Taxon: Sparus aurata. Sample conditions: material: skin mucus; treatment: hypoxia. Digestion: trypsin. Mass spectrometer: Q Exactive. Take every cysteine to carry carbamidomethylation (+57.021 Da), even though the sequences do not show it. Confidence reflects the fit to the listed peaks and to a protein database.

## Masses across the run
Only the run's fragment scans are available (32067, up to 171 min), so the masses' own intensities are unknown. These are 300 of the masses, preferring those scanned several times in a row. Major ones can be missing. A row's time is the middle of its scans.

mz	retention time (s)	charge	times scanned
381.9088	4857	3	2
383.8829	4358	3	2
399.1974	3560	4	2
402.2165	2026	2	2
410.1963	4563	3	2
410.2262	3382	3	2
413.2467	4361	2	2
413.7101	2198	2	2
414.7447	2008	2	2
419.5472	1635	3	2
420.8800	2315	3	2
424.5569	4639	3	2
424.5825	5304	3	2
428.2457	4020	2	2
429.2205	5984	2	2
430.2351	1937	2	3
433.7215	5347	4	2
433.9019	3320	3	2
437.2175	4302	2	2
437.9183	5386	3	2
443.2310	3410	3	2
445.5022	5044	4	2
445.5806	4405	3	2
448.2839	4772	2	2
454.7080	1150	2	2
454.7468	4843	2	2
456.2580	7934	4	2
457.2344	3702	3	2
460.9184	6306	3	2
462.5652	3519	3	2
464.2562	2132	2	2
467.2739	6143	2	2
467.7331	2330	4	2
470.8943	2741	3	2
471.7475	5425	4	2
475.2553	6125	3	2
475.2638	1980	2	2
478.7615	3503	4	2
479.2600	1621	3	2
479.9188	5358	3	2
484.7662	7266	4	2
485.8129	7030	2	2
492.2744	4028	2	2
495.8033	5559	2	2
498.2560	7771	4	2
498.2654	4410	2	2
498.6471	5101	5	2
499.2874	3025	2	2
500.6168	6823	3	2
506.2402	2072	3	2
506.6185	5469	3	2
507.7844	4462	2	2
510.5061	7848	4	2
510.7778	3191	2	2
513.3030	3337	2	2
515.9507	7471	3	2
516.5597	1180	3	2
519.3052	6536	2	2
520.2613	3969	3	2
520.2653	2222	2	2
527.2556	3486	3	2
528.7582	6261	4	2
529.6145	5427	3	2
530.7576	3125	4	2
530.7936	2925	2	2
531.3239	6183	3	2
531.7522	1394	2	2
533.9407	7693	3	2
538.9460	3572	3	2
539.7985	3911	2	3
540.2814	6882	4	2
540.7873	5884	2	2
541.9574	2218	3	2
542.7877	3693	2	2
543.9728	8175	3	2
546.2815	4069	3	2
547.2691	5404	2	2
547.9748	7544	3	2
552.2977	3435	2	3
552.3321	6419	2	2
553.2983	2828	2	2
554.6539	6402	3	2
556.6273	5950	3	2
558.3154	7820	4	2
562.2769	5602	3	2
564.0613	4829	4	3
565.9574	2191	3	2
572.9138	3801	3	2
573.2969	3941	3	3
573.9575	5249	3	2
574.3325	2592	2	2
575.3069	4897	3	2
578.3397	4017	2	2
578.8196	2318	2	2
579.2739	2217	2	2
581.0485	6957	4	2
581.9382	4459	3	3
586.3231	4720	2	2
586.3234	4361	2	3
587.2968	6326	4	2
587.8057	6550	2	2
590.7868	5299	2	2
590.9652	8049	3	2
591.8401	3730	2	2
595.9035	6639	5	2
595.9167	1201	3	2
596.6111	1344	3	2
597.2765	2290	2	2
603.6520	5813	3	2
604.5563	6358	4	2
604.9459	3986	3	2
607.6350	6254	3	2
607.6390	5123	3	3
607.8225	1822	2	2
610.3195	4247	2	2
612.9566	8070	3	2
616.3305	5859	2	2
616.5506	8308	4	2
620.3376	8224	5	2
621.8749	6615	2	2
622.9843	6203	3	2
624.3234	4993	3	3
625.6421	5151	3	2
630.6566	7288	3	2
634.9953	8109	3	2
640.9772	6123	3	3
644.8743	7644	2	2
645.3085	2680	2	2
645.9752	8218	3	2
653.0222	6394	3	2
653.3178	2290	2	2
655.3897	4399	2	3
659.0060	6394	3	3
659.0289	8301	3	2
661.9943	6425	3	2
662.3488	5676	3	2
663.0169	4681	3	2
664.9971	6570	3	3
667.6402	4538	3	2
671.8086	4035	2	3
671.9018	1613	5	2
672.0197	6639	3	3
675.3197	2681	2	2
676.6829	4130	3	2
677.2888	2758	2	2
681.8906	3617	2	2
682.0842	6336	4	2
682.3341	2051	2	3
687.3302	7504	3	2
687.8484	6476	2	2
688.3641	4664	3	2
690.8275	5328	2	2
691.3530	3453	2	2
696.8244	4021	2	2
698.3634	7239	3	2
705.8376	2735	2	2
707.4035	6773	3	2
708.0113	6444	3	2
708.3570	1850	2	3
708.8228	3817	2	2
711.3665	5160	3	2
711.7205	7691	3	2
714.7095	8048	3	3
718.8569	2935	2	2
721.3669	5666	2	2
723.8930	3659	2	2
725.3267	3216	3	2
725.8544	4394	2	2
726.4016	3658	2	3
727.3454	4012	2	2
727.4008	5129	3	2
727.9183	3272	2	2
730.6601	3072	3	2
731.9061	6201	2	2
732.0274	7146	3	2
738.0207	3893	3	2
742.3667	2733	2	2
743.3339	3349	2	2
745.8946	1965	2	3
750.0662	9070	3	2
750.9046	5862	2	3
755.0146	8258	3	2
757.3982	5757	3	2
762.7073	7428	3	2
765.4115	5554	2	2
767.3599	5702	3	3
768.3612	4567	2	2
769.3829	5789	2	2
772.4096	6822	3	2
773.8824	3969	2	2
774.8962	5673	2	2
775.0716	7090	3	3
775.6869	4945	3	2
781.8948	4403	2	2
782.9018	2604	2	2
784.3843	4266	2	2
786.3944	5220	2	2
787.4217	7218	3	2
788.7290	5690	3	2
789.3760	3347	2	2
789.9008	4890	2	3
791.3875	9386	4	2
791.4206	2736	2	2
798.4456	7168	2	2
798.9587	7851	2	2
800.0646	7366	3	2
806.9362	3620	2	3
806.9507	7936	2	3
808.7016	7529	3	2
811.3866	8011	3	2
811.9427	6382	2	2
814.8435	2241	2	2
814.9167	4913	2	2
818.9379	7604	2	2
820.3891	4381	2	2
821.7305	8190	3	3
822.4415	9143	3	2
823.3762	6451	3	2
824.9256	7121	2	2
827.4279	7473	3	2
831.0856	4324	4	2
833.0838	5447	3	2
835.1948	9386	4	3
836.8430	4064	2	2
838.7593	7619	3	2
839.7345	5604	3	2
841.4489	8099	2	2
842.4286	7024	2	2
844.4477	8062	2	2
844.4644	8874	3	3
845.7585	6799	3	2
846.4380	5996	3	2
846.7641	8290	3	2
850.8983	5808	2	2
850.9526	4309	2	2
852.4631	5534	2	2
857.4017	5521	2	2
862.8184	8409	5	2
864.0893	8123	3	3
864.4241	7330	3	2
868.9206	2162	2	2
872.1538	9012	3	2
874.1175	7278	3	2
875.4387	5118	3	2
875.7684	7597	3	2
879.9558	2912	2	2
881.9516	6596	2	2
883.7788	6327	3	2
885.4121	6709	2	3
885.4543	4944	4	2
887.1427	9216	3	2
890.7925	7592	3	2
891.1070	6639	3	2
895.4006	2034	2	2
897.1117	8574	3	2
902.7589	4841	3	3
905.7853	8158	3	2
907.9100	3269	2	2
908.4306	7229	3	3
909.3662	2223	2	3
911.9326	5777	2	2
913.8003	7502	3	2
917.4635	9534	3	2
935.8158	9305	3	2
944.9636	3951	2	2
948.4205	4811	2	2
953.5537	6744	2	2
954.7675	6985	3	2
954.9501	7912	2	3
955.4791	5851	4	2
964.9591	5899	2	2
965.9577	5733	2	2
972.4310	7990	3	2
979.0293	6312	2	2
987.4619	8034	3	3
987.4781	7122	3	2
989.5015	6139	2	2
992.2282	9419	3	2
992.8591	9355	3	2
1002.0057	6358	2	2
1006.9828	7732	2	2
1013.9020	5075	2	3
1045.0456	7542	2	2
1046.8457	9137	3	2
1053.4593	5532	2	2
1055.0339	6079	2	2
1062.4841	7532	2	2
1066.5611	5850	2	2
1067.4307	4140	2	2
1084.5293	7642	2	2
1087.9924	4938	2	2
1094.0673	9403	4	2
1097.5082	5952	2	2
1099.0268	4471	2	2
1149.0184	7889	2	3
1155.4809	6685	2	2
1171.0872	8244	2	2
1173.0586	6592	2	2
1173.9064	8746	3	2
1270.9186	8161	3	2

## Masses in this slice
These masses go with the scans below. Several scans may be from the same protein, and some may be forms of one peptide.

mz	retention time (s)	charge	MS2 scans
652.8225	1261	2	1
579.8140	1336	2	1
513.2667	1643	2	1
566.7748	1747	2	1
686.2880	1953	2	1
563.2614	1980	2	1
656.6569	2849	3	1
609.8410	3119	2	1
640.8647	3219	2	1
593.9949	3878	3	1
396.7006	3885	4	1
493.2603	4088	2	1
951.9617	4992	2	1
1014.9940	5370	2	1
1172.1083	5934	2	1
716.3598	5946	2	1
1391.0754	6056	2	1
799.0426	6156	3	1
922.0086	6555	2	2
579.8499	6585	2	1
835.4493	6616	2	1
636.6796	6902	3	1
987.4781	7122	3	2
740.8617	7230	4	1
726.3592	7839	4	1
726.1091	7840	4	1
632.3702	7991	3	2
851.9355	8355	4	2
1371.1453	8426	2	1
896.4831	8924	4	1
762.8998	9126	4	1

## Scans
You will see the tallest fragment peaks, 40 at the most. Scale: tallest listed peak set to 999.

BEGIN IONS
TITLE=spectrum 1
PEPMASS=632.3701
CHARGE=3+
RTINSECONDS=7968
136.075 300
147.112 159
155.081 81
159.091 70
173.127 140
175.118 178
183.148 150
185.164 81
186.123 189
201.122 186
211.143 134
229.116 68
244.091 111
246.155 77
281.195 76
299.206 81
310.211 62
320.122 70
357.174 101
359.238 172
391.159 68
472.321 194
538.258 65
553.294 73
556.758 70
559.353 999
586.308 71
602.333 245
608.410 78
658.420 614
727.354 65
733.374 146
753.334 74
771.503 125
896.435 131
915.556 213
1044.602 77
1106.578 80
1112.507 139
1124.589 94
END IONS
Match: GKLPIVNEEGSLVSIIAR (confident)
Labelled peaks:
m/z 173.127: internal-SL-CO
m/z 175.118: y1
m/z 183.148: internal-LP-CO
m/z 186.123: b2
m/z 201.122: internal-SL
m/z 211.143: internal-LP
m/z 244.091: internal-NE
m/z 246.155: y2
m/z 281.195: b3-H2O
m/z 299.206: b3
m/z 310.211: internal-PIV
m/z 359.238: y3
m/z 472.321: y4
m/z 553.294: internal-PIVNE
m/z 559.353: y5
m/z 608.410: b6
m/z 658.420: y6
m/z 771.503: y7
m/z 915.556: y9
m/z 1044.602: y10
m/z 1106.578: b11-H2O
m/z 1124.589: b11

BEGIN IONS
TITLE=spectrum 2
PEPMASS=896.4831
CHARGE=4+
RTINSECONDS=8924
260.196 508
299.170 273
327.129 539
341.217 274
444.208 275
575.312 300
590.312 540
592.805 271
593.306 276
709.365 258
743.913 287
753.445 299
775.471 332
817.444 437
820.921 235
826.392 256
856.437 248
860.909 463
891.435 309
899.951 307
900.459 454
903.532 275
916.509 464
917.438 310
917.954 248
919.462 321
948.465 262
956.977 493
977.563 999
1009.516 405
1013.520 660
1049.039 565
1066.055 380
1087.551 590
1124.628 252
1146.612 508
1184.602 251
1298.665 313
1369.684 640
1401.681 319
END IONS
Match: KLTAFTIQENLNLALNSASAIGCHVVNIGASDLK (fairly confident)
Labelled peaks:
m/z 260.196: y2
m/z 299.170: internal-NLA
m/z 341.217: internal-LNL
m/z 590.312: y6
m/z 743.913: b13^2
m/z 775.471: b7
m/z 817.444: y8
m/z 820.921: y16^2
m/z 856.437: y17^2
m/z 891.435: y18-NH3^2
m/z 899.951: y18^2
m/z 900.459: y18^2 iso1
m/z 903.532: b8
m/z 916.509: y9
m/z 948.465: y19-NH3^2
m/z 956.977: y19^2
m/z 1013.520: y20^2
m/z 1049.039: y21^2
m/z 1146.612: b10
m/z 1369.684: y13

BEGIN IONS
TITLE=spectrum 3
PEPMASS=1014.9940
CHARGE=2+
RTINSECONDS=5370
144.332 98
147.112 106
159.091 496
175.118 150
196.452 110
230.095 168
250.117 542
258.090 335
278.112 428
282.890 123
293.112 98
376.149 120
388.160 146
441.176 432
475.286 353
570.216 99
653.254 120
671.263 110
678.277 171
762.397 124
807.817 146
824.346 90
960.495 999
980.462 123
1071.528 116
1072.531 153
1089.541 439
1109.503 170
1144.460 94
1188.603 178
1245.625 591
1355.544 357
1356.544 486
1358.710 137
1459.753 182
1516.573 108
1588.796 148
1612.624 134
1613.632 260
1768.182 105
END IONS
Match: NYYETLGVEPTATDSQIK (confident)
Labelled peaks:
m/z 147.112: y1
m/z 250.117: a2
m/z 278.112: b2
m/z 293.112: internal-YE
m/z 441.176: b3
m/z 475.286: y4
m/z 570.216: b4
m/z 653.254: b5-H2O
m/z 671.263: b5
m/z 762.397: y7
m/z 824.346: b7-NH3
m/z 960.495: y9
m/z 1071.528: y10-H2O
m/z 1072.531: y10-H2O iso1
m/z 1089.541: y10
m/z 1188.603: y11
m/z 1245.625: y12
m/z 1358.710: y13
m/z 1459.753: y14
m/z 1588.796: y15

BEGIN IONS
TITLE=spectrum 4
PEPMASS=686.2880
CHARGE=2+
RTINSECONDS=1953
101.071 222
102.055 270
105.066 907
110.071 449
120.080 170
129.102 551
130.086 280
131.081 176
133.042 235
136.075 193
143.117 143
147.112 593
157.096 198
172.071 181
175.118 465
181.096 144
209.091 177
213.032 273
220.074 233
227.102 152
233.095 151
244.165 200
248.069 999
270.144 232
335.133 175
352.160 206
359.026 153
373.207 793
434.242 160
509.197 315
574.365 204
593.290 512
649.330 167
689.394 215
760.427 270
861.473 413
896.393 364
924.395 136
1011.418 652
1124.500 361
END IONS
Match: SCIDSCSQMGVK (confident)
Labelled peaks:
m/z 101.071: immonium Q
m/z 129.102: y1-H2O
m/z 130.086: y1-NH3
m/z 133.042: immonium C(cam)
m/z 147.112: y1
m/z 220.074: a2
m/z 248.069: b2
m/z 434.242: y4
m/z 649.330: y6
m/z 896.393: y8
m/z 1011.418: y9
m/z 1124.500: y10

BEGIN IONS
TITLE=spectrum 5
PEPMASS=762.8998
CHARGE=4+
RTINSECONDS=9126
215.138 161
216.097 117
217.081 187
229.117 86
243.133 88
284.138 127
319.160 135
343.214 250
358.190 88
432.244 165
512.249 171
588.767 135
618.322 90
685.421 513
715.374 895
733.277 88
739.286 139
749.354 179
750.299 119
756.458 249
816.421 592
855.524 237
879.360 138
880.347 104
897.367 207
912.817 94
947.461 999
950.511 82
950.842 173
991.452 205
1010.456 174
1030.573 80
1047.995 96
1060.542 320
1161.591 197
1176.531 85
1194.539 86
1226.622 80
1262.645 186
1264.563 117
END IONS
Match: EEDHDLPLSEVMTKLEDLVVAPAGVTLK (fairly confident)
Labelled peaks:
m/z 343.214: y7^2
m/z 685.421: y7
m/z 739.286: b6
m/z 756.458: y8
m/z 855.524: y9
m/z 991.452: b17^2
m/z 1047.995: b18^2
m/z 1264.563: b11

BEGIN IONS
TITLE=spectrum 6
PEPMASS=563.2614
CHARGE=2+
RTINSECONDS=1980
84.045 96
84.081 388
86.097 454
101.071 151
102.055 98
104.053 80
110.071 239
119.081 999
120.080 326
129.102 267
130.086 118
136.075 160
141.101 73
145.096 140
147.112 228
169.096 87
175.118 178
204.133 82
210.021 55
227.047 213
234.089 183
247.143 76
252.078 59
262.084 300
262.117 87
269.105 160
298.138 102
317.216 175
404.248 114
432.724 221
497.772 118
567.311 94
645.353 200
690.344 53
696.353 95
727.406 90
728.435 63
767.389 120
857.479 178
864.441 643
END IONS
Match: TCPAEYSGLK (fairly confident)
Labelled peaks:
m/z 84.045: immonium E-H2O
m/z 84.081: immonium K-NH3
m/z 86.097: immonium L/I
m/z 102.055: immonium E
m/z 129.102: y1-H2O
m/z 130.086: y1-NH3
m/z 136.075: immonium Y
m/z 147.112: y1
m/z 234.089: a2
m/z 262.084: b2
m/z 298.138: internal-PAE
m/z 317.216: y3
m/z 404.248: y4
m/z 432.724: y8^2
m/z 567.311: y5
m/z 696.353: y6
m/z 767.389: y7
m/z 864.441: y8

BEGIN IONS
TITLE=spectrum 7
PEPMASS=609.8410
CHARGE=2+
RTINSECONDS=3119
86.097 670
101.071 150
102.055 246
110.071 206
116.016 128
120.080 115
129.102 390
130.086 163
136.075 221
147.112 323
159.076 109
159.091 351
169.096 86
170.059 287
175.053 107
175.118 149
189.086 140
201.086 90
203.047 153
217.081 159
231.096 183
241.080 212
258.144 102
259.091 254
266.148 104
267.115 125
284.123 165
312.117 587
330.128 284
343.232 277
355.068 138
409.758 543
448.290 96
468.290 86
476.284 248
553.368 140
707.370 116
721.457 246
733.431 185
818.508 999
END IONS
Match: EEAAPPAPIPVK (confident)
Labelled peaks:
m/z 86.097: immonium L/I
m/z 102.055: a1
m/z 129.102: y1-H2O
m/z 130.086: y1-NH3
m/z 147.112: y1
m/z 169.096: internal-AP
m/z 201.086: internal-EA
m/z 231.096: a2
m/z 241.080: b2-H2O
m/z 259.091: b2
m/z 266.148: internal-APP
m/z 312.117: b3-H2O
m/z 330.128: b3
m/z 343.232: y3
m/z 409.758: y8^2
m/z 476.284: internal-PPAPI
m/z 553.368: y5
m/z 721.457: y7
m/z 818.508: y8

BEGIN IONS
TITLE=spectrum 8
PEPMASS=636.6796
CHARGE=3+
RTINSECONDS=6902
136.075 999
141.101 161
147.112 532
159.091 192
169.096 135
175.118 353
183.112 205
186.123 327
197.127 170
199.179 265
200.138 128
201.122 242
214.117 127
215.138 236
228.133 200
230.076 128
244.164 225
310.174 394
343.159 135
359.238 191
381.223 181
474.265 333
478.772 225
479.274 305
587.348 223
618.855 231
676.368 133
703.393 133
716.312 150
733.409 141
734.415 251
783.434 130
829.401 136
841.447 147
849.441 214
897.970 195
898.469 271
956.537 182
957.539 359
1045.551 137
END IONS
Match: INDTIDFRGPSGLLVYK (fairly confident)
Labelled peaks:
m/z 136.075: immonium Y
m/z 147.112: y1
m/z 200.138: a2
m/z 228.133: b2
m/z 310.174: y2
m/z 343.159: b3
m/z 618.855: y11^2
m/z 676.368: y12^2
m/z 783.434: y14^2
m/z 897.970: y16^2
m/z 898.469: y16^2 iso1
Looks chimeric with: LNEHYVNTSDFLDAIR (3+), giving y1 175.118, y3 359.238, y4 474.265, y5 587.348, y6 734.415, y7 849.441

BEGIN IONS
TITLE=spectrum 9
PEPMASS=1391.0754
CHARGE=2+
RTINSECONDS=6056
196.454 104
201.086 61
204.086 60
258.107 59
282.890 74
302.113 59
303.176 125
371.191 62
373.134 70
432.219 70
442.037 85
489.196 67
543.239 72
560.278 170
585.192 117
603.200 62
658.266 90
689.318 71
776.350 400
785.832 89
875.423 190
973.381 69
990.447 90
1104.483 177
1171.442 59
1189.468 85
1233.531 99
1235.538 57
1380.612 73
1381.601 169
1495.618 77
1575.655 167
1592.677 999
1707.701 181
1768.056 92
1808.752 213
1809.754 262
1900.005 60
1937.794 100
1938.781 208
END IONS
Match: VAAEGDDWETDPDFENDVSEQEQR (confident)
Labelled peaks:
m/z 201.086: internal-AE
m/z 258.107: internal-EQ
m/z 302.113: internal-DW
m/z 303.176: y2
m/z 371.191: b4
m/z 373.134: internal-AEGD
m/z 432.219: y3
m/z 489.196: internal-PDFE
m/z 543.239: b6
m/z 560.278: y4
m/z 658.266: b7
m/z 689.318: y5
m/z 776.350: y6
m/z 875.423: y7
m/z 973.381: b9
m/z 990.447: y8
m/z 1104.483: y9
m/z 1171.442: b11-H2O
m/z 1189.468: b11
m/z 1233.531: y10
m/z 1495.618: y12
m/z 1575.655: y13-NH3
m/z 1592.677: y13
m/z 1707.701: y14
m/z 1808.752: y15
m/z 1809.754: y15 iso1
m/z 1937.794: y16

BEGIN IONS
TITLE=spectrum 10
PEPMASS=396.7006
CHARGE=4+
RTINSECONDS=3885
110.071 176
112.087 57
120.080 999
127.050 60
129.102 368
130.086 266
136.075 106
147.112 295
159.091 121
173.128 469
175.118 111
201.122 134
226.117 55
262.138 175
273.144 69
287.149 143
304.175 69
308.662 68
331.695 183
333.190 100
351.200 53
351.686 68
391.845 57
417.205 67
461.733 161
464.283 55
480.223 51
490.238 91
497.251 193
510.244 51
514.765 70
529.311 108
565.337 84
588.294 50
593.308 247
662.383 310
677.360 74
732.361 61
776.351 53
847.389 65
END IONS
Match: FREGTALRDFEDK (confident)
Labelled peaks:
m/z 112.087: immonium R-NH3
m/z 120.080: immonium F
m/z 129.102: y1-H2O
m/z 130.086: y1-NH3
m/z 147.112: y1
m/z 262.138: y2
m/z 287.149: b2-NH3
m/z 304.175: b2
m/z 461.733: y7^2
m/z 490.238: b4
m/z 497.251: y8^2
m/z 514.765: b9-H2O^2
m/z 588.294: b10-H2O^2

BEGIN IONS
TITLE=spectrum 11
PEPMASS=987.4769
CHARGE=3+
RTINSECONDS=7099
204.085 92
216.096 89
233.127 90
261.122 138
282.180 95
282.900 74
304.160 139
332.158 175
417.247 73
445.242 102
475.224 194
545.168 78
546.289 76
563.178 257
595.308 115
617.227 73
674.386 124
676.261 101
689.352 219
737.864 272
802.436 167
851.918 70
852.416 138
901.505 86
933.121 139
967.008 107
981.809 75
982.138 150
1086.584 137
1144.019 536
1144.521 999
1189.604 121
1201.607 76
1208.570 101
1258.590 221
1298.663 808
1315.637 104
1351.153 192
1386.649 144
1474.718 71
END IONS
Match: YPALTKPENEDIDWGLLEGETREER (fairly confident)
Labelled peaks:
m/z 233.127: a2
m/z 261.122: b2
m/z 282.180: internal-PAL
m/z 304.160: y2
m/z 332.158: b3
m/z 417.247: a4
m/z 445.242: b4
m/z 546.289: b5
m/z 674.386: b6
m/z 737.864: y12^2
m/z 851.918: y14^2
m/z 852.416: y14^2 iso1
m/z 933.121: y24^3
m/z 981.809: parent-NH3^3
m/z 982.138: parent-NH3^3 iso1
m/z 1144.019: y19^2
m/z 1144.521: y19^2 iso1
m/z 1258.590: b11
m/z 1474.718: y12

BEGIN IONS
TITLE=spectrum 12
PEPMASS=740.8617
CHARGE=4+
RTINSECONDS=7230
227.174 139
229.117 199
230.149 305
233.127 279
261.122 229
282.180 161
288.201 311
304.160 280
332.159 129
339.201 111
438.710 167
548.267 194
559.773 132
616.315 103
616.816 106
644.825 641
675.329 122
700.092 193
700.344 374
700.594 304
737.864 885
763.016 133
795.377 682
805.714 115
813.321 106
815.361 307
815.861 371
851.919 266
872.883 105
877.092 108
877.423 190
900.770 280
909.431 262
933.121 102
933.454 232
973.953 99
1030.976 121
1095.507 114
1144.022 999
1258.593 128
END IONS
Same neutral mass as scan 11, in a different charge state, but 2 min later. The peaks in common include scan 11's b2, b3, b11, y2, y12^2, y14^2, y19^2 and y24^3.
Match: YPALTKPENEDIDWGLLEGETREER (confident)
Labelled peaks:
m/z 227.174: internal-LL
m/z 229.117: internal-DI
m/z 230.149: internal-TK
m/z 233.127: a2
m/z 261.122: b2
m/z 282.180: internal-PAL
m/z 304.160: y2
m/z 332.159: b3
m/z 438.710: y7^2
m/z 559.773: y9^2
m/z 616.315: y10^2
m/z 616.816: y10^2 iso1
m/z 644.825: y11^2
m/z 700.092: y24^4
m/z 700.344: y24^4 iso1
m/z 700.594: y24^4 iso2
m/z 737.864: y12^2
m/z 763.016: y19^3
m/z 795.377: y13^2
m/z 805.714: y20^3
m/z 851.919: y14^2
m/z 877.092: y22^3
m/z 877.423: y22^3 iso1
m/z 900.770: y23^3
m/z 909.431: y15^2
m/z 933.121: y24^3
m/z 933.454: y24^3 iso1
m/z 973.953: y16^2
m/z 1030.976: y17^2
m/z 1144.022: y19^2
m/z 1258.593: b11

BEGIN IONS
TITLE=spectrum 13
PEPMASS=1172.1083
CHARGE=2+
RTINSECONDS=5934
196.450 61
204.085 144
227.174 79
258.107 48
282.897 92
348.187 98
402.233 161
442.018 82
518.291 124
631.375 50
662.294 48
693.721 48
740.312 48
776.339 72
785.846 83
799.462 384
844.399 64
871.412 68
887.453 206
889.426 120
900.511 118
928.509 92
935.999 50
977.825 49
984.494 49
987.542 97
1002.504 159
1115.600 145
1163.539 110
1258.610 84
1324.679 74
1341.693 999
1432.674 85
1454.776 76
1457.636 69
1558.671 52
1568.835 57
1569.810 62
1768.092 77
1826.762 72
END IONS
Match: LLTSSDSANLPEGASTPALGLSNK (fairly confident)
Labelled peaks:
m/z 227.174: b2
m/z 258.107: internal-EGA
m/z 348.187: y3
m/z 518.291: y5
m/z 631.375: y6
m/z 799.462: y8
m/z 871.412: b9-H2O
m/z 889.426: b9
m/z 900.511: y9
m/z 984.494: b10-H2O
m/z 987.542: y10
m/z 1002.504: b10
m/z 1115.600: y12
m/z 1324.679: y14-NH3
m/z 1341.693: y14
m/z 1454.776: y15

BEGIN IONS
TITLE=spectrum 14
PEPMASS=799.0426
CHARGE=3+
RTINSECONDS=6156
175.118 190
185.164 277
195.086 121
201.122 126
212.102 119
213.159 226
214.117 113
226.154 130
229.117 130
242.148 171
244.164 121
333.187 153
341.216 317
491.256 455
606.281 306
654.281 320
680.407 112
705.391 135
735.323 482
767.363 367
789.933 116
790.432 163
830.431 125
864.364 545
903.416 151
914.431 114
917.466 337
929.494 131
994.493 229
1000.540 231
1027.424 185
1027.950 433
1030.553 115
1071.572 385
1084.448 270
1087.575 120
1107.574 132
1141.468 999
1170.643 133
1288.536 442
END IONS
Match: VLQPPGGGSSNLFGGYEEDSAASR (confident)
Labelled peaks:
m/z 175.118: y1
m/z 185.164: a2
m/z 212.102: internal-PGG
m/z 213.159: b2
m/z 242.148: internal-LQ
m/z 333.187: y3
m/z 341.216: b3
m/z 491.256: y5
m/z 606.281: y6
m/z 735.323: y7
m/z 864.364: y8
m/z 994.493: b11
m/z 1027.424: y9
m/z 1027.950: y21^2
m/z 1084.448: y10
m/z 1107.574: b12
m/z 1141.468: y11
m/z 1288.536: y12

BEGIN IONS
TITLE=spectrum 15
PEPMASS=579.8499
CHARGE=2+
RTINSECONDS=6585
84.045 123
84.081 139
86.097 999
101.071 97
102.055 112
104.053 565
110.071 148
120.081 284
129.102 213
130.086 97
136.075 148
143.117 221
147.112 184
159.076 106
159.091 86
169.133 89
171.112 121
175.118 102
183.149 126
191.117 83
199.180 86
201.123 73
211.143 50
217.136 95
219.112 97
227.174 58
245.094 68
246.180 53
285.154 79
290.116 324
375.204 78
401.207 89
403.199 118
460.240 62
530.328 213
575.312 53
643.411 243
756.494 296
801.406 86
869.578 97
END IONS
Match: TGMIILGGGLVK (confident)
Labelled peaks:
m/z 84.081: immonium K-NH3
m/z 86.097: immonium L/I
m/z 104.053: immonium M
m/z 129.102: y1-H2O
m/z 130.086: y1-NH3
m/z 143.117: internal-LG-CO
m/z 147.112: y1
m/z 159.076: b2
m/z 171.112: internal-LG
m/z 199.180: internal-II-CO
m/z 227.174: internal-II
m/z 246.180: y2
m/z 285.154: internal-LGGG
m/z 290.116: b3
m/z 375.204: a4
m/z 403.199: b4
m/z 530.328: y6
m/z 643.411: y7
m/z 756.494: y8
m/z 869.578: y9

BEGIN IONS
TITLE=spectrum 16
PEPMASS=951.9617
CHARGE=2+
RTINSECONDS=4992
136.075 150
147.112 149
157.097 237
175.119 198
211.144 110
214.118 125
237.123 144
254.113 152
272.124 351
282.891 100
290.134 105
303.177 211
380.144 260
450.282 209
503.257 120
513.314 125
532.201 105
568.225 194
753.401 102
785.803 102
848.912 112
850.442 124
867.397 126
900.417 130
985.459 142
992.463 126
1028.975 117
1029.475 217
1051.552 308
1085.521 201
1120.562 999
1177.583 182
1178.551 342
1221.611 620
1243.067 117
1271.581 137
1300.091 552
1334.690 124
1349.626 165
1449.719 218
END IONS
Match: STTYDITPEETVDRFK selected as M+1 (fairly confident)
Labelled peaks:
m/z 136.075: immonium Y
m/z 147.112: y1
m/z 272.124: b3-H2O
m/z 290.134: b3
m/z 380.144: internal-TYD
m/z 450.282: y3
m/z 503.257: y8-H2O^2
m/z 568.225: b5
m/z 848.912: y14-NH3^2
m/z 1120.562: y9
m/z 1221.611: y10
m/z 1334.690: y11
m/z 1449.719: y12

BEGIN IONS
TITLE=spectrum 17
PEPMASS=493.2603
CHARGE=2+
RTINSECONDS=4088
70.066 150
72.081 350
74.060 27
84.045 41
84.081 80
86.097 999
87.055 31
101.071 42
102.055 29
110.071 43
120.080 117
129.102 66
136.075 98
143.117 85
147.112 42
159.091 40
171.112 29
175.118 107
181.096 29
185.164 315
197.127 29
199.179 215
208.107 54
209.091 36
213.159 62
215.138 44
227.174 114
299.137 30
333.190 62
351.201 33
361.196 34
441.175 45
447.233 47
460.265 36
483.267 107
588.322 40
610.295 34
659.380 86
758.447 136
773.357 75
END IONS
Match: VIYYNWK (leaning)
Labelled peaks:
m/z 72.081: immonium V
m/z 84.081: immonium K-NH3
m/z 86.097: immonium L/I
m/z 87.055: immonium N
m/z 129.102: y1-H2O
m/z 136.075: immonium Y
m/z 147.112: y1
m/z 159.091: immonium W
m/z 185.164: a2
m/z 213.159: b2
m/z 333.190: y2
m/z 441.175: internal-YYN
m/z 447.233: y3
m/z 610.295: y4
m/z 773.357: y5

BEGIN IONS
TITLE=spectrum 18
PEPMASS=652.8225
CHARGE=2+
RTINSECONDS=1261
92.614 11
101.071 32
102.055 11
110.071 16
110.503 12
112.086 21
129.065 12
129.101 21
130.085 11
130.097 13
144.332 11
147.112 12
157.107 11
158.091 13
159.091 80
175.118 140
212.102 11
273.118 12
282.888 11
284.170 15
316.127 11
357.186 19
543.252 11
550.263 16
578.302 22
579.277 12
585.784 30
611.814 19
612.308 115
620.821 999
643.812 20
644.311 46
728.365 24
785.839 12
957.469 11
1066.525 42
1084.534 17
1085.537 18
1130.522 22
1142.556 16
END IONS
Match: RAEAM[Oxidation]LQQADR (tentative)
Labelled peaks:
m/z 101.071: immonium Q
m/z 102.055: immonium E
m/z 112.086: immonium R-NH3
m/z 157.107: y1-H2O
m/z 158.091: y1-NH3
m/z 175.118: y1
m/z 273.118: y2-NH3
m/z 357.186: b3
m/z 620.821: parent-CH4SO^2
m/z 643.812: parent-H2O^2
m/z 644.311: parent-NH3^2
m/z 1066.525: b10-CH4SO
m/z 1084.534: y10-CH4SO
m/z 1085.537: y10-CH4SO iso1
m/z 1130.522: b10

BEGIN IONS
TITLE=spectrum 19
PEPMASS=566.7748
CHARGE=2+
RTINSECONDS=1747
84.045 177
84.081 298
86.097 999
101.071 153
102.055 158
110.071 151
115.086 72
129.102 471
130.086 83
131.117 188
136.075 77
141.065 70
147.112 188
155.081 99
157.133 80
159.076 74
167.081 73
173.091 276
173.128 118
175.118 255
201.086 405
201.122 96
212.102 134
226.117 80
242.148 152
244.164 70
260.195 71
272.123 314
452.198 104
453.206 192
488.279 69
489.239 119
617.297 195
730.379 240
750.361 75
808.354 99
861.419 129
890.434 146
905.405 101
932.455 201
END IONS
Match: AEAMLQQADR (confident)
Labelled peaks:
m/z 84.045: immonium E-H2O
m/z 86.097: immonium L/I
m/z 101.071: immonium Q
m/z 102.055: immonium E
m/z 173.091: a2
m/z 175.118: y1
m/z 201.086: b2
m/z 242.148: internal-LQ
m/z 272.123: b3
m/z 489.239: y4
m/z 617.297: y5
m/z 730.379: y6
m/z 861.419: y7
m/z 932.455: y8

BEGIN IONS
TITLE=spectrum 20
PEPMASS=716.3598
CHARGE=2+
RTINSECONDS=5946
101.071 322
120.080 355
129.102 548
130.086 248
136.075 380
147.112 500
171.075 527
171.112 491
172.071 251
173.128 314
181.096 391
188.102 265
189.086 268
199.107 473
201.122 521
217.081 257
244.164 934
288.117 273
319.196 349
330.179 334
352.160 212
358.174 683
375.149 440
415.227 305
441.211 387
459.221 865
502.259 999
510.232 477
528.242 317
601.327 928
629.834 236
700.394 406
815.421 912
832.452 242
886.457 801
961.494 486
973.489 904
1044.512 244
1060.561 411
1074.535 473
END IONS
Match: [Gln->pyro-Glu]-QFVTSADVVSGNPK (confident)
Labelled peaks:
m/z 101.071: immonium Q
m/z 120.080: immonium F
m/z 129.102: y1-H2O
m/z 130.086: y1-NH3
m/z 147.112: y1
m/z 171.075: internal-TS-H2O
m/z 172.071: internal-GN
m/z 173.128: internal-VT-CO
m/z 189.086: internal-TS
m/z 201.122: internal-VT
m/z 244.164: y2
m/z 330.179: a3
m/z 358.174: b3
m/z 375.149: internal-TSAD
m/z 415.227: y4
m/z 441.211: b4-H2O
m/z 459.221: b4
m/z 502.259: y5
m/z 528.242: b5-H2O
m/z 601.327: y6
m/z 700.394: y7
m/z 815.421: y8
m/z 886.457: y9
m/z 973.489: y10
m/z 1074.535: y11

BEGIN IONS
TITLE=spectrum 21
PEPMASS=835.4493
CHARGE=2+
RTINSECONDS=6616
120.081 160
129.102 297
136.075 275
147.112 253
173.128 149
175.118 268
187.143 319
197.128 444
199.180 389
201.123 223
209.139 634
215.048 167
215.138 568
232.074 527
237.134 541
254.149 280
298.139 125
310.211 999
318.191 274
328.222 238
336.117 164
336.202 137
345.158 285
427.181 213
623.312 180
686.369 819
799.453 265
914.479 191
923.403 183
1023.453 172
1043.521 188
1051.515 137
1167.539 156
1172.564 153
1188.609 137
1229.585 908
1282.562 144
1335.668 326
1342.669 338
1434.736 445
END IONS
Match: ITIIGEEDLPAEEIK (confident)
Labelled peaks:
m/z 129.102: y1-H2O
m/z 147.112: y1
m/z 187.143: a2
m/z 197.128: b2-H2O
m/z 215.138: b2
m/z 298.139: internal-PAE
m/z 310.211: b3-H2O
m/z 328.222: b3
m/z 427.181: internal-PAEE
m/z 686.369: y6
m/z 799.453: y7
m/z 914.479: y8
m/z 1043.521: y9
m/z 1172.564: y10
m/z 1229.585: y11
m/z 1342.669: y12

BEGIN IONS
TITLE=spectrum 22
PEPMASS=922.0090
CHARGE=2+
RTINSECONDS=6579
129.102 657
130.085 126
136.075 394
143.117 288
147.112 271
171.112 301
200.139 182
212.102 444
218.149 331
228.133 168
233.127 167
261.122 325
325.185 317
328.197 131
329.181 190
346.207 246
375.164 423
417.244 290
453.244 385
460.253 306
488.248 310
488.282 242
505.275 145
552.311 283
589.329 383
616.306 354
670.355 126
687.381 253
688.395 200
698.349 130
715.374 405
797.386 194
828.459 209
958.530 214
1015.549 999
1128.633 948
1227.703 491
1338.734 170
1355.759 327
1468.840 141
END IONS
Match: YPNLQVIGGNVVTAAQAK (confident)
Labelled peaks:
m/z 129.102: y1-H2O
m/z 130.085: y1-NH3
m/z 136.075: immonium Y
m/z 143.117: internal-IG-CO
m/z 147.112: y1
m/z 171.112: internal-IG
m/z 200.139: y2-H2O
m/z 212.102: internal-PN
m/z 218.149: y2
m/z 228.133: internal-NL
m/z 233.127: a2
m/z 261.122: b2
m/z 325.185: internal-PNL
m/z 328.197: y3-H2O
m/z 329.181: y3-NH3
m/z 346.207: y3
m/z 375.164: b3
m/z 417.244: y4
m/z 453.244: internal-PNLQ
m/z 460.253: a4
m/z 488.248: b4
m/z 488.282: y5
m/z 552.311: internal-PNLQV
m/z 589.329: y6
m/z 616.306: b5
m/z 687.381: a6
m/z 688.395: y7
m/z 698.349: b6-NH3
m/z 715.374: b6
m/z 828.459: b7
m/z 958.530: y10
m/z 1015.549: y11
m/z 1128.633: y12
m/z 1227.703: y13
m/z 1338.734: y14-NH3
m/z 1355.759: y14
m/z 1468.840: y15

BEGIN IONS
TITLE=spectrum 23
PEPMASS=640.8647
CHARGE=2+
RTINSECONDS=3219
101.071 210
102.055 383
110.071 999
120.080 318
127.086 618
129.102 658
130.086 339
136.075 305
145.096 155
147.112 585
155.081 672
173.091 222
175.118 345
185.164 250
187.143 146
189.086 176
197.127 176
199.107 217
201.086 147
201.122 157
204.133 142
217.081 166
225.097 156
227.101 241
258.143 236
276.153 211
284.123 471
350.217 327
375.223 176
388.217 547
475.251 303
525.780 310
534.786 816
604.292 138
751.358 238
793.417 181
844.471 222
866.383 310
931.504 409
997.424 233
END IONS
Match: VLHSGELGIVEK (confident)
Labelled peaks:
m/z 102.055: immonium E
m/z 110.071: immonium H
m/z 129.102: y1-H2O
m/z 130.086: y1-NH3
m/z 147.112: y1
m/z 185.164: a2
m/z 258.143: y2-H2O
m/z 276.153: y2
m/z 350.217: b3
m/z 375.223: y3
m/z 525.780: y10-H2O^2
m/z 534.786: y10^2
m/z 793.417: b8
m/z 844.471: y8
m/z 931.504: y9
Looks chimeric with: GPEMDFESPSGK (2+), giving b2 155.081, y2 204.133, b3 284.123, y4 388.217, y5 475.251, y6 604.292, y7 751.358, y8 866.383, y9 997.424

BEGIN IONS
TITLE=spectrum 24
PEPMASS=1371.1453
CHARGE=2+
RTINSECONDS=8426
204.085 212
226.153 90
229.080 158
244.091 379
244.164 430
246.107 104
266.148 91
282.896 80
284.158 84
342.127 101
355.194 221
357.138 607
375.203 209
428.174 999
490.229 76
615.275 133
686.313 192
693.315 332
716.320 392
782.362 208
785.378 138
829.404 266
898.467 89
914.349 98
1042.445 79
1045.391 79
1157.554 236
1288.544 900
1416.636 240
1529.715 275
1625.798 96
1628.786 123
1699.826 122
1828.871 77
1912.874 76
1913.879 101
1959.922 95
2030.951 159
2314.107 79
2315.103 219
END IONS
Match: [Acetyl]-ADQAPSVAMEAVLKPSCDLPEDMPK (confident)
Labelled peaks:
m/z 226.153: y2-H2O
m/z 229.080: b2
m/z 244.091: internal-DQ
m/z 244.164: y2
m/z 266.148: internal-PSV-H2O
m/z 284.158: internal-PSV
m/z 342.127: internal-PED
m/z 355.194: internal-APSV
m/z 357.138: b3
m/z 375.203: y3
m/z 428.174: b4
m/z 490.229: y4
m/z 615.275: internal-PSVAME
m/z 693.315: b7-H2O
m/z 716.320: y6
m/z 782.362: b8
m/z 829.404: y7
m/z 1042.445: b10
m/z 1157.554: y21^2
m/z 1288.544: y11
m/z 1416.636: y12
m/z 1529.715: y13
m/z 1628.786: y14
m/z 1699.826: y15
m/z 1828.871: y16
m/z 1912.874: b18
m/z 1913.879: b18 iso1
m/z 1959.922: y17
m/z 2030.951: y18
m/z 2314.107: y21

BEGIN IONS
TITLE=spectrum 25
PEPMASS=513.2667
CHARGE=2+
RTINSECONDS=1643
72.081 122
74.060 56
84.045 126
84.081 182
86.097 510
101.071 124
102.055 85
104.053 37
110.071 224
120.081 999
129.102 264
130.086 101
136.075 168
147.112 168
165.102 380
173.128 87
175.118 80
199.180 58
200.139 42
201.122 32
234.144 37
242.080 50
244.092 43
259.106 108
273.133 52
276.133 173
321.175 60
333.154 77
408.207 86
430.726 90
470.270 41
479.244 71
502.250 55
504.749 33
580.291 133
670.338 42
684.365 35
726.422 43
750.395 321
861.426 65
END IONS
Match: FQGITASSSK (confident)
Labelled peaks:
m/z 74.060: immonium T
m/z 84.045: immonium Q-NH3
m/z 84.081: immonium K-NH3
m/z 86.097: immonium L/I
m/z 101.071: immonium Q
m/z 120.081: immonium F
m/z 129.102: y1-H2O
m/z 130.086: y1-NH3
m/z 147.112: y1
m/z 234.144: y2
m/z 259.106: b2-NH3
m/z 276.133: b2
m/z 321.175: y3
m/z 333.154: b3
m/z 408.207: y4
m/z 430.726: y9-H2O^2
m/z 479.244: y5
m/z 504.749: parent-NH3^2
m/z 580.291: y6
m/z 750.395: y8

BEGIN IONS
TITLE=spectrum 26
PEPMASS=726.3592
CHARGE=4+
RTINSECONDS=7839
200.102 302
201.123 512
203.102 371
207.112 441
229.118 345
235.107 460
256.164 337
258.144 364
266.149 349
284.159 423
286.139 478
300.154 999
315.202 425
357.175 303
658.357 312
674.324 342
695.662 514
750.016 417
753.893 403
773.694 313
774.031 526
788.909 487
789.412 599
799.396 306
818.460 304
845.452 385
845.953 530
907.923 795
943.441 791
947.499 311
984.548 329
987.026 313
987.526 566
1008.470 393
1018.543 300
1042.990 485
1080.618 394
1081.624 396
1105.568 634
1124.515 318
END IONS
Match: LGEVALAYAQAGCHIIAPSDMMDGRVR selected as M+1 (fairly confident)
Labelled peaks:
m/z 256.164: internal-ALA
m/z 286.139: internal-GEV
m/z 300.154: b3
m/z 357.175: internal-GEVA
m/z 674.324: y12^2
m/z 695.662: y19^3
m/z 750.016: y20^3
m/z 773.694: y21^3
m/z 774.031: y21^3 iso1
m/z 799.396: y14^2
m/z 907.923: y16^2
m/z 943.441: y17^2
m/z 1042.990: y19^2
m/z 1124.515: y20^2

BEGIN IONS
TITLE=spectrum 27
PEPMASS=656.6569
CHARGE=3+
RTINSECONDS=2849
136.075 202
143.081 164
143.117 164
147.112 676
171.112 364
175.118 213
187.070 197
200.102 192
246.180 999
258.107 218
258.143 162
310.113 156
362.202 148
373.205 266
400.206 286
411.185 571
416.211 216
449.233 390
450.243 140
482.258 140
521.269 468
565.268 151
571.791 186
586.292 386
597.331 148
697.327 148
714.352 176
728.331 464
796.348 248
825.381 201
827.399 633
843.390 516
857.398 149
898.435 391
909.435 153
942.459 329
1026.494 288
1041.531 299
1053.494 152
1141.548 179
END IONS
Match: AALGHDYVAQVEQHSSQK (confident)
Labelled peaks:
m/z 136.075: immonium Y
m/z 143.081: b2
m/z 143.117: internal-LG-CO
m/z 147.112: y1
m/z 171.112: internal-LG
m/z 200.102: internal-AQ
m/z 258.107: internal-EQ
m/z 258.143: y2-NH3
m/z 310.113: internal-GHD
m/z 362.202: y3
m/z 449.233: y4
m/z 450.243: b5
m/z 565.268: b6
m/z 586.292: y5
m/z 697.327: y6-NH3
m/z 714.352: y6
m/z 728.331: b7
m/z 825.381: y7-H2O
m/z 827.399: b8
m/z 843.390: y7
m/z 898.435: b9
m/z 942.459: y8
m/z 1026.494: b10
m/z 1053.494: y9-NH3
m/z 1141.548: y10

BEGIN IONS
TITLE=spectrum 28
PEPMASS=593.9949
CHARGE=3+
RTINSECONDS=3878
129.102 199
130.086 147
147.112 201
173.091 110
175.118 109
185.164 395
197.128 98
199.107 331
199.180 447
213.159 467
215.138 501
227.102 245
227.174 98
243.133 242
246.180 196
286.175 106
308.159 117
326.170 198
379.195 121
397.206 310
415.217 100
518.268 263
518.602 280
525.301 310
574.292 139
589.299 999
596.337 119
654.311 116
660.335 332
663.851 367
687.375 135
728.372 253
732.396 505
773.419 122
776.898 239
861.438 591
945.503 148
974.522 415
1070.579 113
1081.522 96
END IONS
Match: LIPEGGAAALERPEEVK selected as M+1 (fairly confident)
Labelled peaks:
m/z 129.102: y1-H2O
m/z 130.086: y1-NH3
m/z 147.112: y1
m/z 199.180: a2
m/z 227.174: b2
m/z 246.180: y2
m/z 397.206: internal-IPEG
m/z 518.268: y15^3
m/z 518.602: y15^3 iso1
m/z 663.851: y13^2
m/z 728.372: y14^2
m/z 776.898: y15^2
m/z 1070.579: y9

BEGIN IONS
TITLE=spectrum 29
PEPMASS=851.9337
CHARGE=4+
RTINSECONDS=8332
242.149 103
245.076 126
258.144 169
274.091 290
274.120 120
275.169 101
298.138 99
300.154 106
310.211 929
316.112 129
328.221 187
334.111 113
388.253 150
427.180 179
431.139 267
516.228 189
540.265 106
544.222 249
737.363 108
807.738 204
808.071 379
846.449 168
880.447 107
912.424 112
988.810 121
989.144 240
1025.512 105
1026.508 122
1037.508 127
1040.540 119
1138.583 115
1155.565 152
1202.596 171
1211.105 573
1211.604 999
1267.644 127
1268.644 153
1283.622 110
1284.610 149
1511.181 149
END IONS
Match: ITIIGEEDLPAEEIKEDLIENGHSEEILQK (fairly confident)
Labelled peaks:
m/z 242.149: internal-LQ
m/z 245.076: internal-ED
m/z 258.144: y2-NH3
m/z 275.169: y2
m/z 298.138: internal-PAE
m/z 300.154: internal-IGE
m/z 310.211: b3-H2O
m/z 316.112: internal-GEE
m/z 328.221: b3
m/z 388.253: y3
m/z 427.180: internal-PAEE
m/z 431.139: internal-GEED
m/z 540.265: internal-PAEEI
m/z 807.738: y21^3
m/z 808.071: y21^3 iso1
m/z 846.449: y7
m/z 988.810: y26^3
m/z 989.144: y26^3 iso1
m/z 1026.508: y27^3
m/z 1040.540: y9
m/z 1202.596: b22-H2O^2
m/z 1211.105: y21^2
m/z 1211.604: b22^2
m/z 1267.644: y22^2
m/z 1283.622: y11

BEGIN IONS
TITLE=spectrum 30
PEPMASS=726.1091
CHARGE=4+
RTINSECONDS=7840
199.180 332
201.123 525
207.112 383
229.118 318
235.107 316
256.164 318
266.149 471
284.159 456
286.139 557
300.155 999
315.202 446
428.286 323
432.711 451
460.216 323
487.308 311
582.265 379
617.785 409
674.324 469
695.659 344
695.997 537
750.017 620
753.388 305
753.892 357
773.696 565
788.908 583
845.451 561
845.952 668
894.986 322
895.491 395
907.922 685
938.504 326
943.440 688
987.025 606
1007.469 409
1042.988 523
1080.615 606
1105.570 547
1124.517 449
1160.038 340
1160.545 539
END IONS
Match: LGEVALAYAQAGCHIIAPSDMMDGRVR (fairly confident)
Labelled peaks:
m/z 201.123: internal-EV-CO
m/z 207.112: internal-AY-CO
m/z 229.118: internal-EV
m/z 235.107: internal-AY
m/z 256.164: internal-ALA
m/z 286.139: internal-GEV
m/z 300.155: b3
m/z 432.711: y7^2
m/z 487.308: y4
m/z 582.265: y10^2
m/z 617.785: y11^2
m/z 674.324: y12^2
m/z 695.659: y19^3
m/z 695.997: y19^3 iso1
m/z 750.017: y20^3
m/z 773.696: y21^3
m/z 907.922: y16^2
m/z 943.440: y17^2
m/z 1007.469: y18^2
m/z 1042.988: y19^2
m/z 1124.517: y20^2
m/z 1160.038: y21^2
m/z 1160.545: y21^2 iso1

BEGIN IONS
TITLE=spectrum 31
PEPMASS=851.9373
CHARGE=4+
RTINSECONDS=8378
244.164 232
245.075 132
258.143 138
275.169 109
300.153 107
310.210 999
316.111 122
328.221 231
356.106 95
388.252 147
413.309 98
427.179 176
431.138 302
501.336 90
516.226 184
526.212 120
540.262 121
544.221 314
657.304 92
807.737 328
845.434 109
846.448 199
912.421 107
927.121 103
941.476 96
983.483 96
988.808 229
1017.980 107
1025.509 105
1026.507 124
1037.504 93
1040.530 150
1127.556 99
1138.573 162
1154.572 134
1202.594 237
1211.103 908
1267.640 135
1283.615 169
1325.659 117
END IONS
Same precursor as scan 29. The peaks in common include scan 29's y7, y9, y11, y21^2, y21^3, y22^2, y26^3 and y27^3.
Match: ITIIGEEDLPAEEIKEDLIENGHSEEILQK (fairly confident)
Labelled peaks:
m/z 245.075: internal-ED
m/z 258.143: y2-NH3
m/z 275.169: y2
m/z 300.153: internal-IGE
m/z 310.210: b3-H2O
m/z 316.111: internal-GEE
m/z 328.221: b3
m/z 388.252: y3
m/z 427.179: internal-PAEE
m/z 431.138: internal-GEED
m/z 501.336: y4
m/z 540.262: internal-PAEEI
m/z 807.737: y21^3
m/z 845.434: y22^3
m/z 846.448: y7
m/z 941.476: y16^2
m/z 988.808: y26^3
m/z 1026.507: y27^3
m/z 1040.530: y9
m/z 1154.572: y10
m/z 1202.594: b22-H2O^2
m/z 1211.103: y21^2
m/z 1267.640: y22^2
m/z 1283.615: y11

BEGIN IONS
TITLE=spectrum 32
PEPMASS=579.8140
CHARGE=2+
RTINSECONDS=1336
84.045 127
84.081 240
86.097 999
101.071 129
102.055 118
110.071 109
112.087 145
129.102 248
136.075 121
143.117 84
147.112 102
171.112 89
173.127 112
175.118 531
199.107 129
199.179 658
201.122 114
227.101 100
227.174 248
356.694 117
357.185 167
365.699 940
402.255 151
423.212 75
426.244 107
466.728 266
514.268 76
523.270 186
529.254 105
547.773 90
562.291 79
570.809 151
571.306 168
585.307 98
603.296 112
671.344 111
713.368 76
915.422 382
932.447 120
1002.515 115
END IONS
Match: LLSDQAEARR (confident)
Labelled peaks:
m/z 84.045: immonium E-H2O
m/z 86.097: immonium L/I
m/z 101.071: immonium Q
m/z 102.055: immonium E
m/z 112.087: immonium R-NH3
m/z 173.127: internal-LS-CO
m/z 175.118: y1
m/z 199.179: a2
m/z 201.122: internal-LS
m/z 227.174: b2
m/z 356.694: y6-H2O^2
m/z 357.185: y6-NH3^2
m/z 365.699: y6^2
m/z 402.255: y3
m/z 423.212: y7^2
m/z 466.728: y8^2
m/z 514.268: y4-NH3
m/z 523.270: y9^2
m/z 570.809: parent-H2O^2
m/z 571.306: parent-H2O^2 iso1
m/z 585.307: y5-NH3
m/z 713.368: y6-NH3
m/z 915.422: y8-NH3
m/z 932.447: y8

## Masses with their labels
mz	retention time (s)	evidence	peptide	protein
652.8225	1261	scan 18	RAEAM[Oxidation]LQQADR (uncertain)	PLS3, if the peptide is right
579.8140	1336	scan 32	LLSDQAEARR	RPL19
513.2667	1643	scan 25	FQGITASSSK	Zgc:77056 (A0A671VNJ4)
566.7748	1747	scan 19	AEAMLQQADR	PLS3
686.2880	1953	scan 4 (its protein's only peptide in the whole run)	SCIDSCSQMGVK	Zgc:110366 (A0A671XQB3) (rests on one peptide)
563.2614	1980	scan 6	TCPAEYSGLK	BPNT1
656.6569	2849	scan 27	AALGHDYVAQVEQHSSQK	hcls1
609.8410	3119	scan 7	EEAAPPAPIPVK	JPT2
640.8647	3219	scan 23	VLHSGELGIVEK	BPNT1
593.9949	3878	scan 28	LIPEGGAAALERPEEVK selected as M+1	-
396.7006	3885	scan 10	FREGTALRDFEDK	Arachidonate lipoxygenase 3 (A0A671X3Q8)
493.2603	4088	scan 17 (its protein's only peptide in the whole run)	VIYYNWK (uncertain)	Glutathione S-transferase (Q6USB8), if the peptide is right (rests on one peptide)
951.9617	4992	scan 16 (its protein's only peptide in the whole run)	STTYDITPEETVDRFK selected as M+1	ISG15 ubiquitin like modifier (A0A671XAJ7) (rests on one peptide)
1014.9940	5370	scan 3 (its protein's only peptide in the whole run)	NYYETLGVEPTATDSQIK	DnaJ homolog subfamily B member 9 (A0A671Y6V4) (rests on one peptide)
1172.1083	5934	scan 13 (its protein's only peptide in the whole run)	LLTSSDSANLPEGASTPALGLSNK	ELP2 (rests on one peptide)
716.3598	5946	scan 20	[Gln->pyro-Glu]-QFVTSADVVSGNPK	PLS3
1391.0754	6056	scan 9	VAAEGDDWETDPDFENDVSEQEQR	hcls1
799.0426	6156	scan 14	VLQPPGGGSSNLFGGYEEDSAASR	JPT2
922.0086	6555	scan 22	YPNLQVIGGNVVTAAQAK	IMPDH2
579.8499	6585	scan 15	TGMIILGGGLVK	DHPS
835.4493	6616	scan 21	ITIIGEEDLPAEEIK	BPNT1
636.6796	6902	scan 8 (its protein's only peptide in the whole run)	INDTIDFRGPSGLLVYK	CYB5R3 (rests on one peptide)
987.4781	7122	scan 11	YPALTKPENEDIDWGLLEGETREER	PLS3
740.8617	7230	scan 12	YPALTKPENEDIDWGLLEGETREER	PLS3
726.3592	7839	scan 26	LGEVALAYAQAGCHIIAPSDMMDGRVR selected as M+1	ALAD
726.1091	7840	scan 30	LGEVALAYAQAGCHIIAPSDMMDGRVR	ALAD
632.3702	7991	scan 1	GKLPIVNEEGSLVSIIAR	IMPDH2
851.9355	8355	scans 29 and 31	ITIIGEEDLPAEEIKEDLIENGHSEEILQK	BPNT1
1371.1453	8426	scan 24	[Acetyl]-ADQAPSVAMEAVLKPSCDLPEDMPK	DHPS
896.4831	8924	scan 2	KLTAFTIQENLNLALNSASAIGCHVVNIGASDLK	PLS3
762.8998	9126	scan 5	EEDHDLPLSEVMTKLEDLVVAPAGVTLK	IMPDH2

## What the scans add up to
- Scans 1, 5 and 22: 3 peptides of Inosine-5'-monophosphate dehydrogenase (IMPDH2, A0A671YW46). These scans cover residues 197-224, 236-253 and 323-340 of its 543 residues.
- Scans 2, 11, 12, 19 and 20: 4 peptides of Plastin-3 (PLS3, A0A671X3K8). These scans cover residues 183-216, 333-342, 347-360 and 373-397 of its 627 residues. Scan 18 may belong here too.
- Scans 6, 21, 23, 29 and 31: 4 peptides of 3'(2'),5'-bisphosphate nucleotidase 1 (BPNT1, A0A671XM87). These scans cover residues 29-40 and 69-108 of its 337 residues.
- Scans 7 and 14: 2 peptides of Jupiter microtubule associated homolog 2 (JPT2, A0A671VQQ8). These scans cover residues 20-43 and 145-156 of its 215 residues.
- Scans 9 and 27: 2 peptides of Hematopoietic cell-specific Lyn substrate 1 (hcls1, A0A671W328). These scans cover residues 14-37 and 95-112 of its 523 residues.
- Scans 15 and 24: 2 peptides of deoxyhypusine synthase (DHPS, A0A671WRM8). These scans cover residues 12-36 and 282-293 of its 375 residues.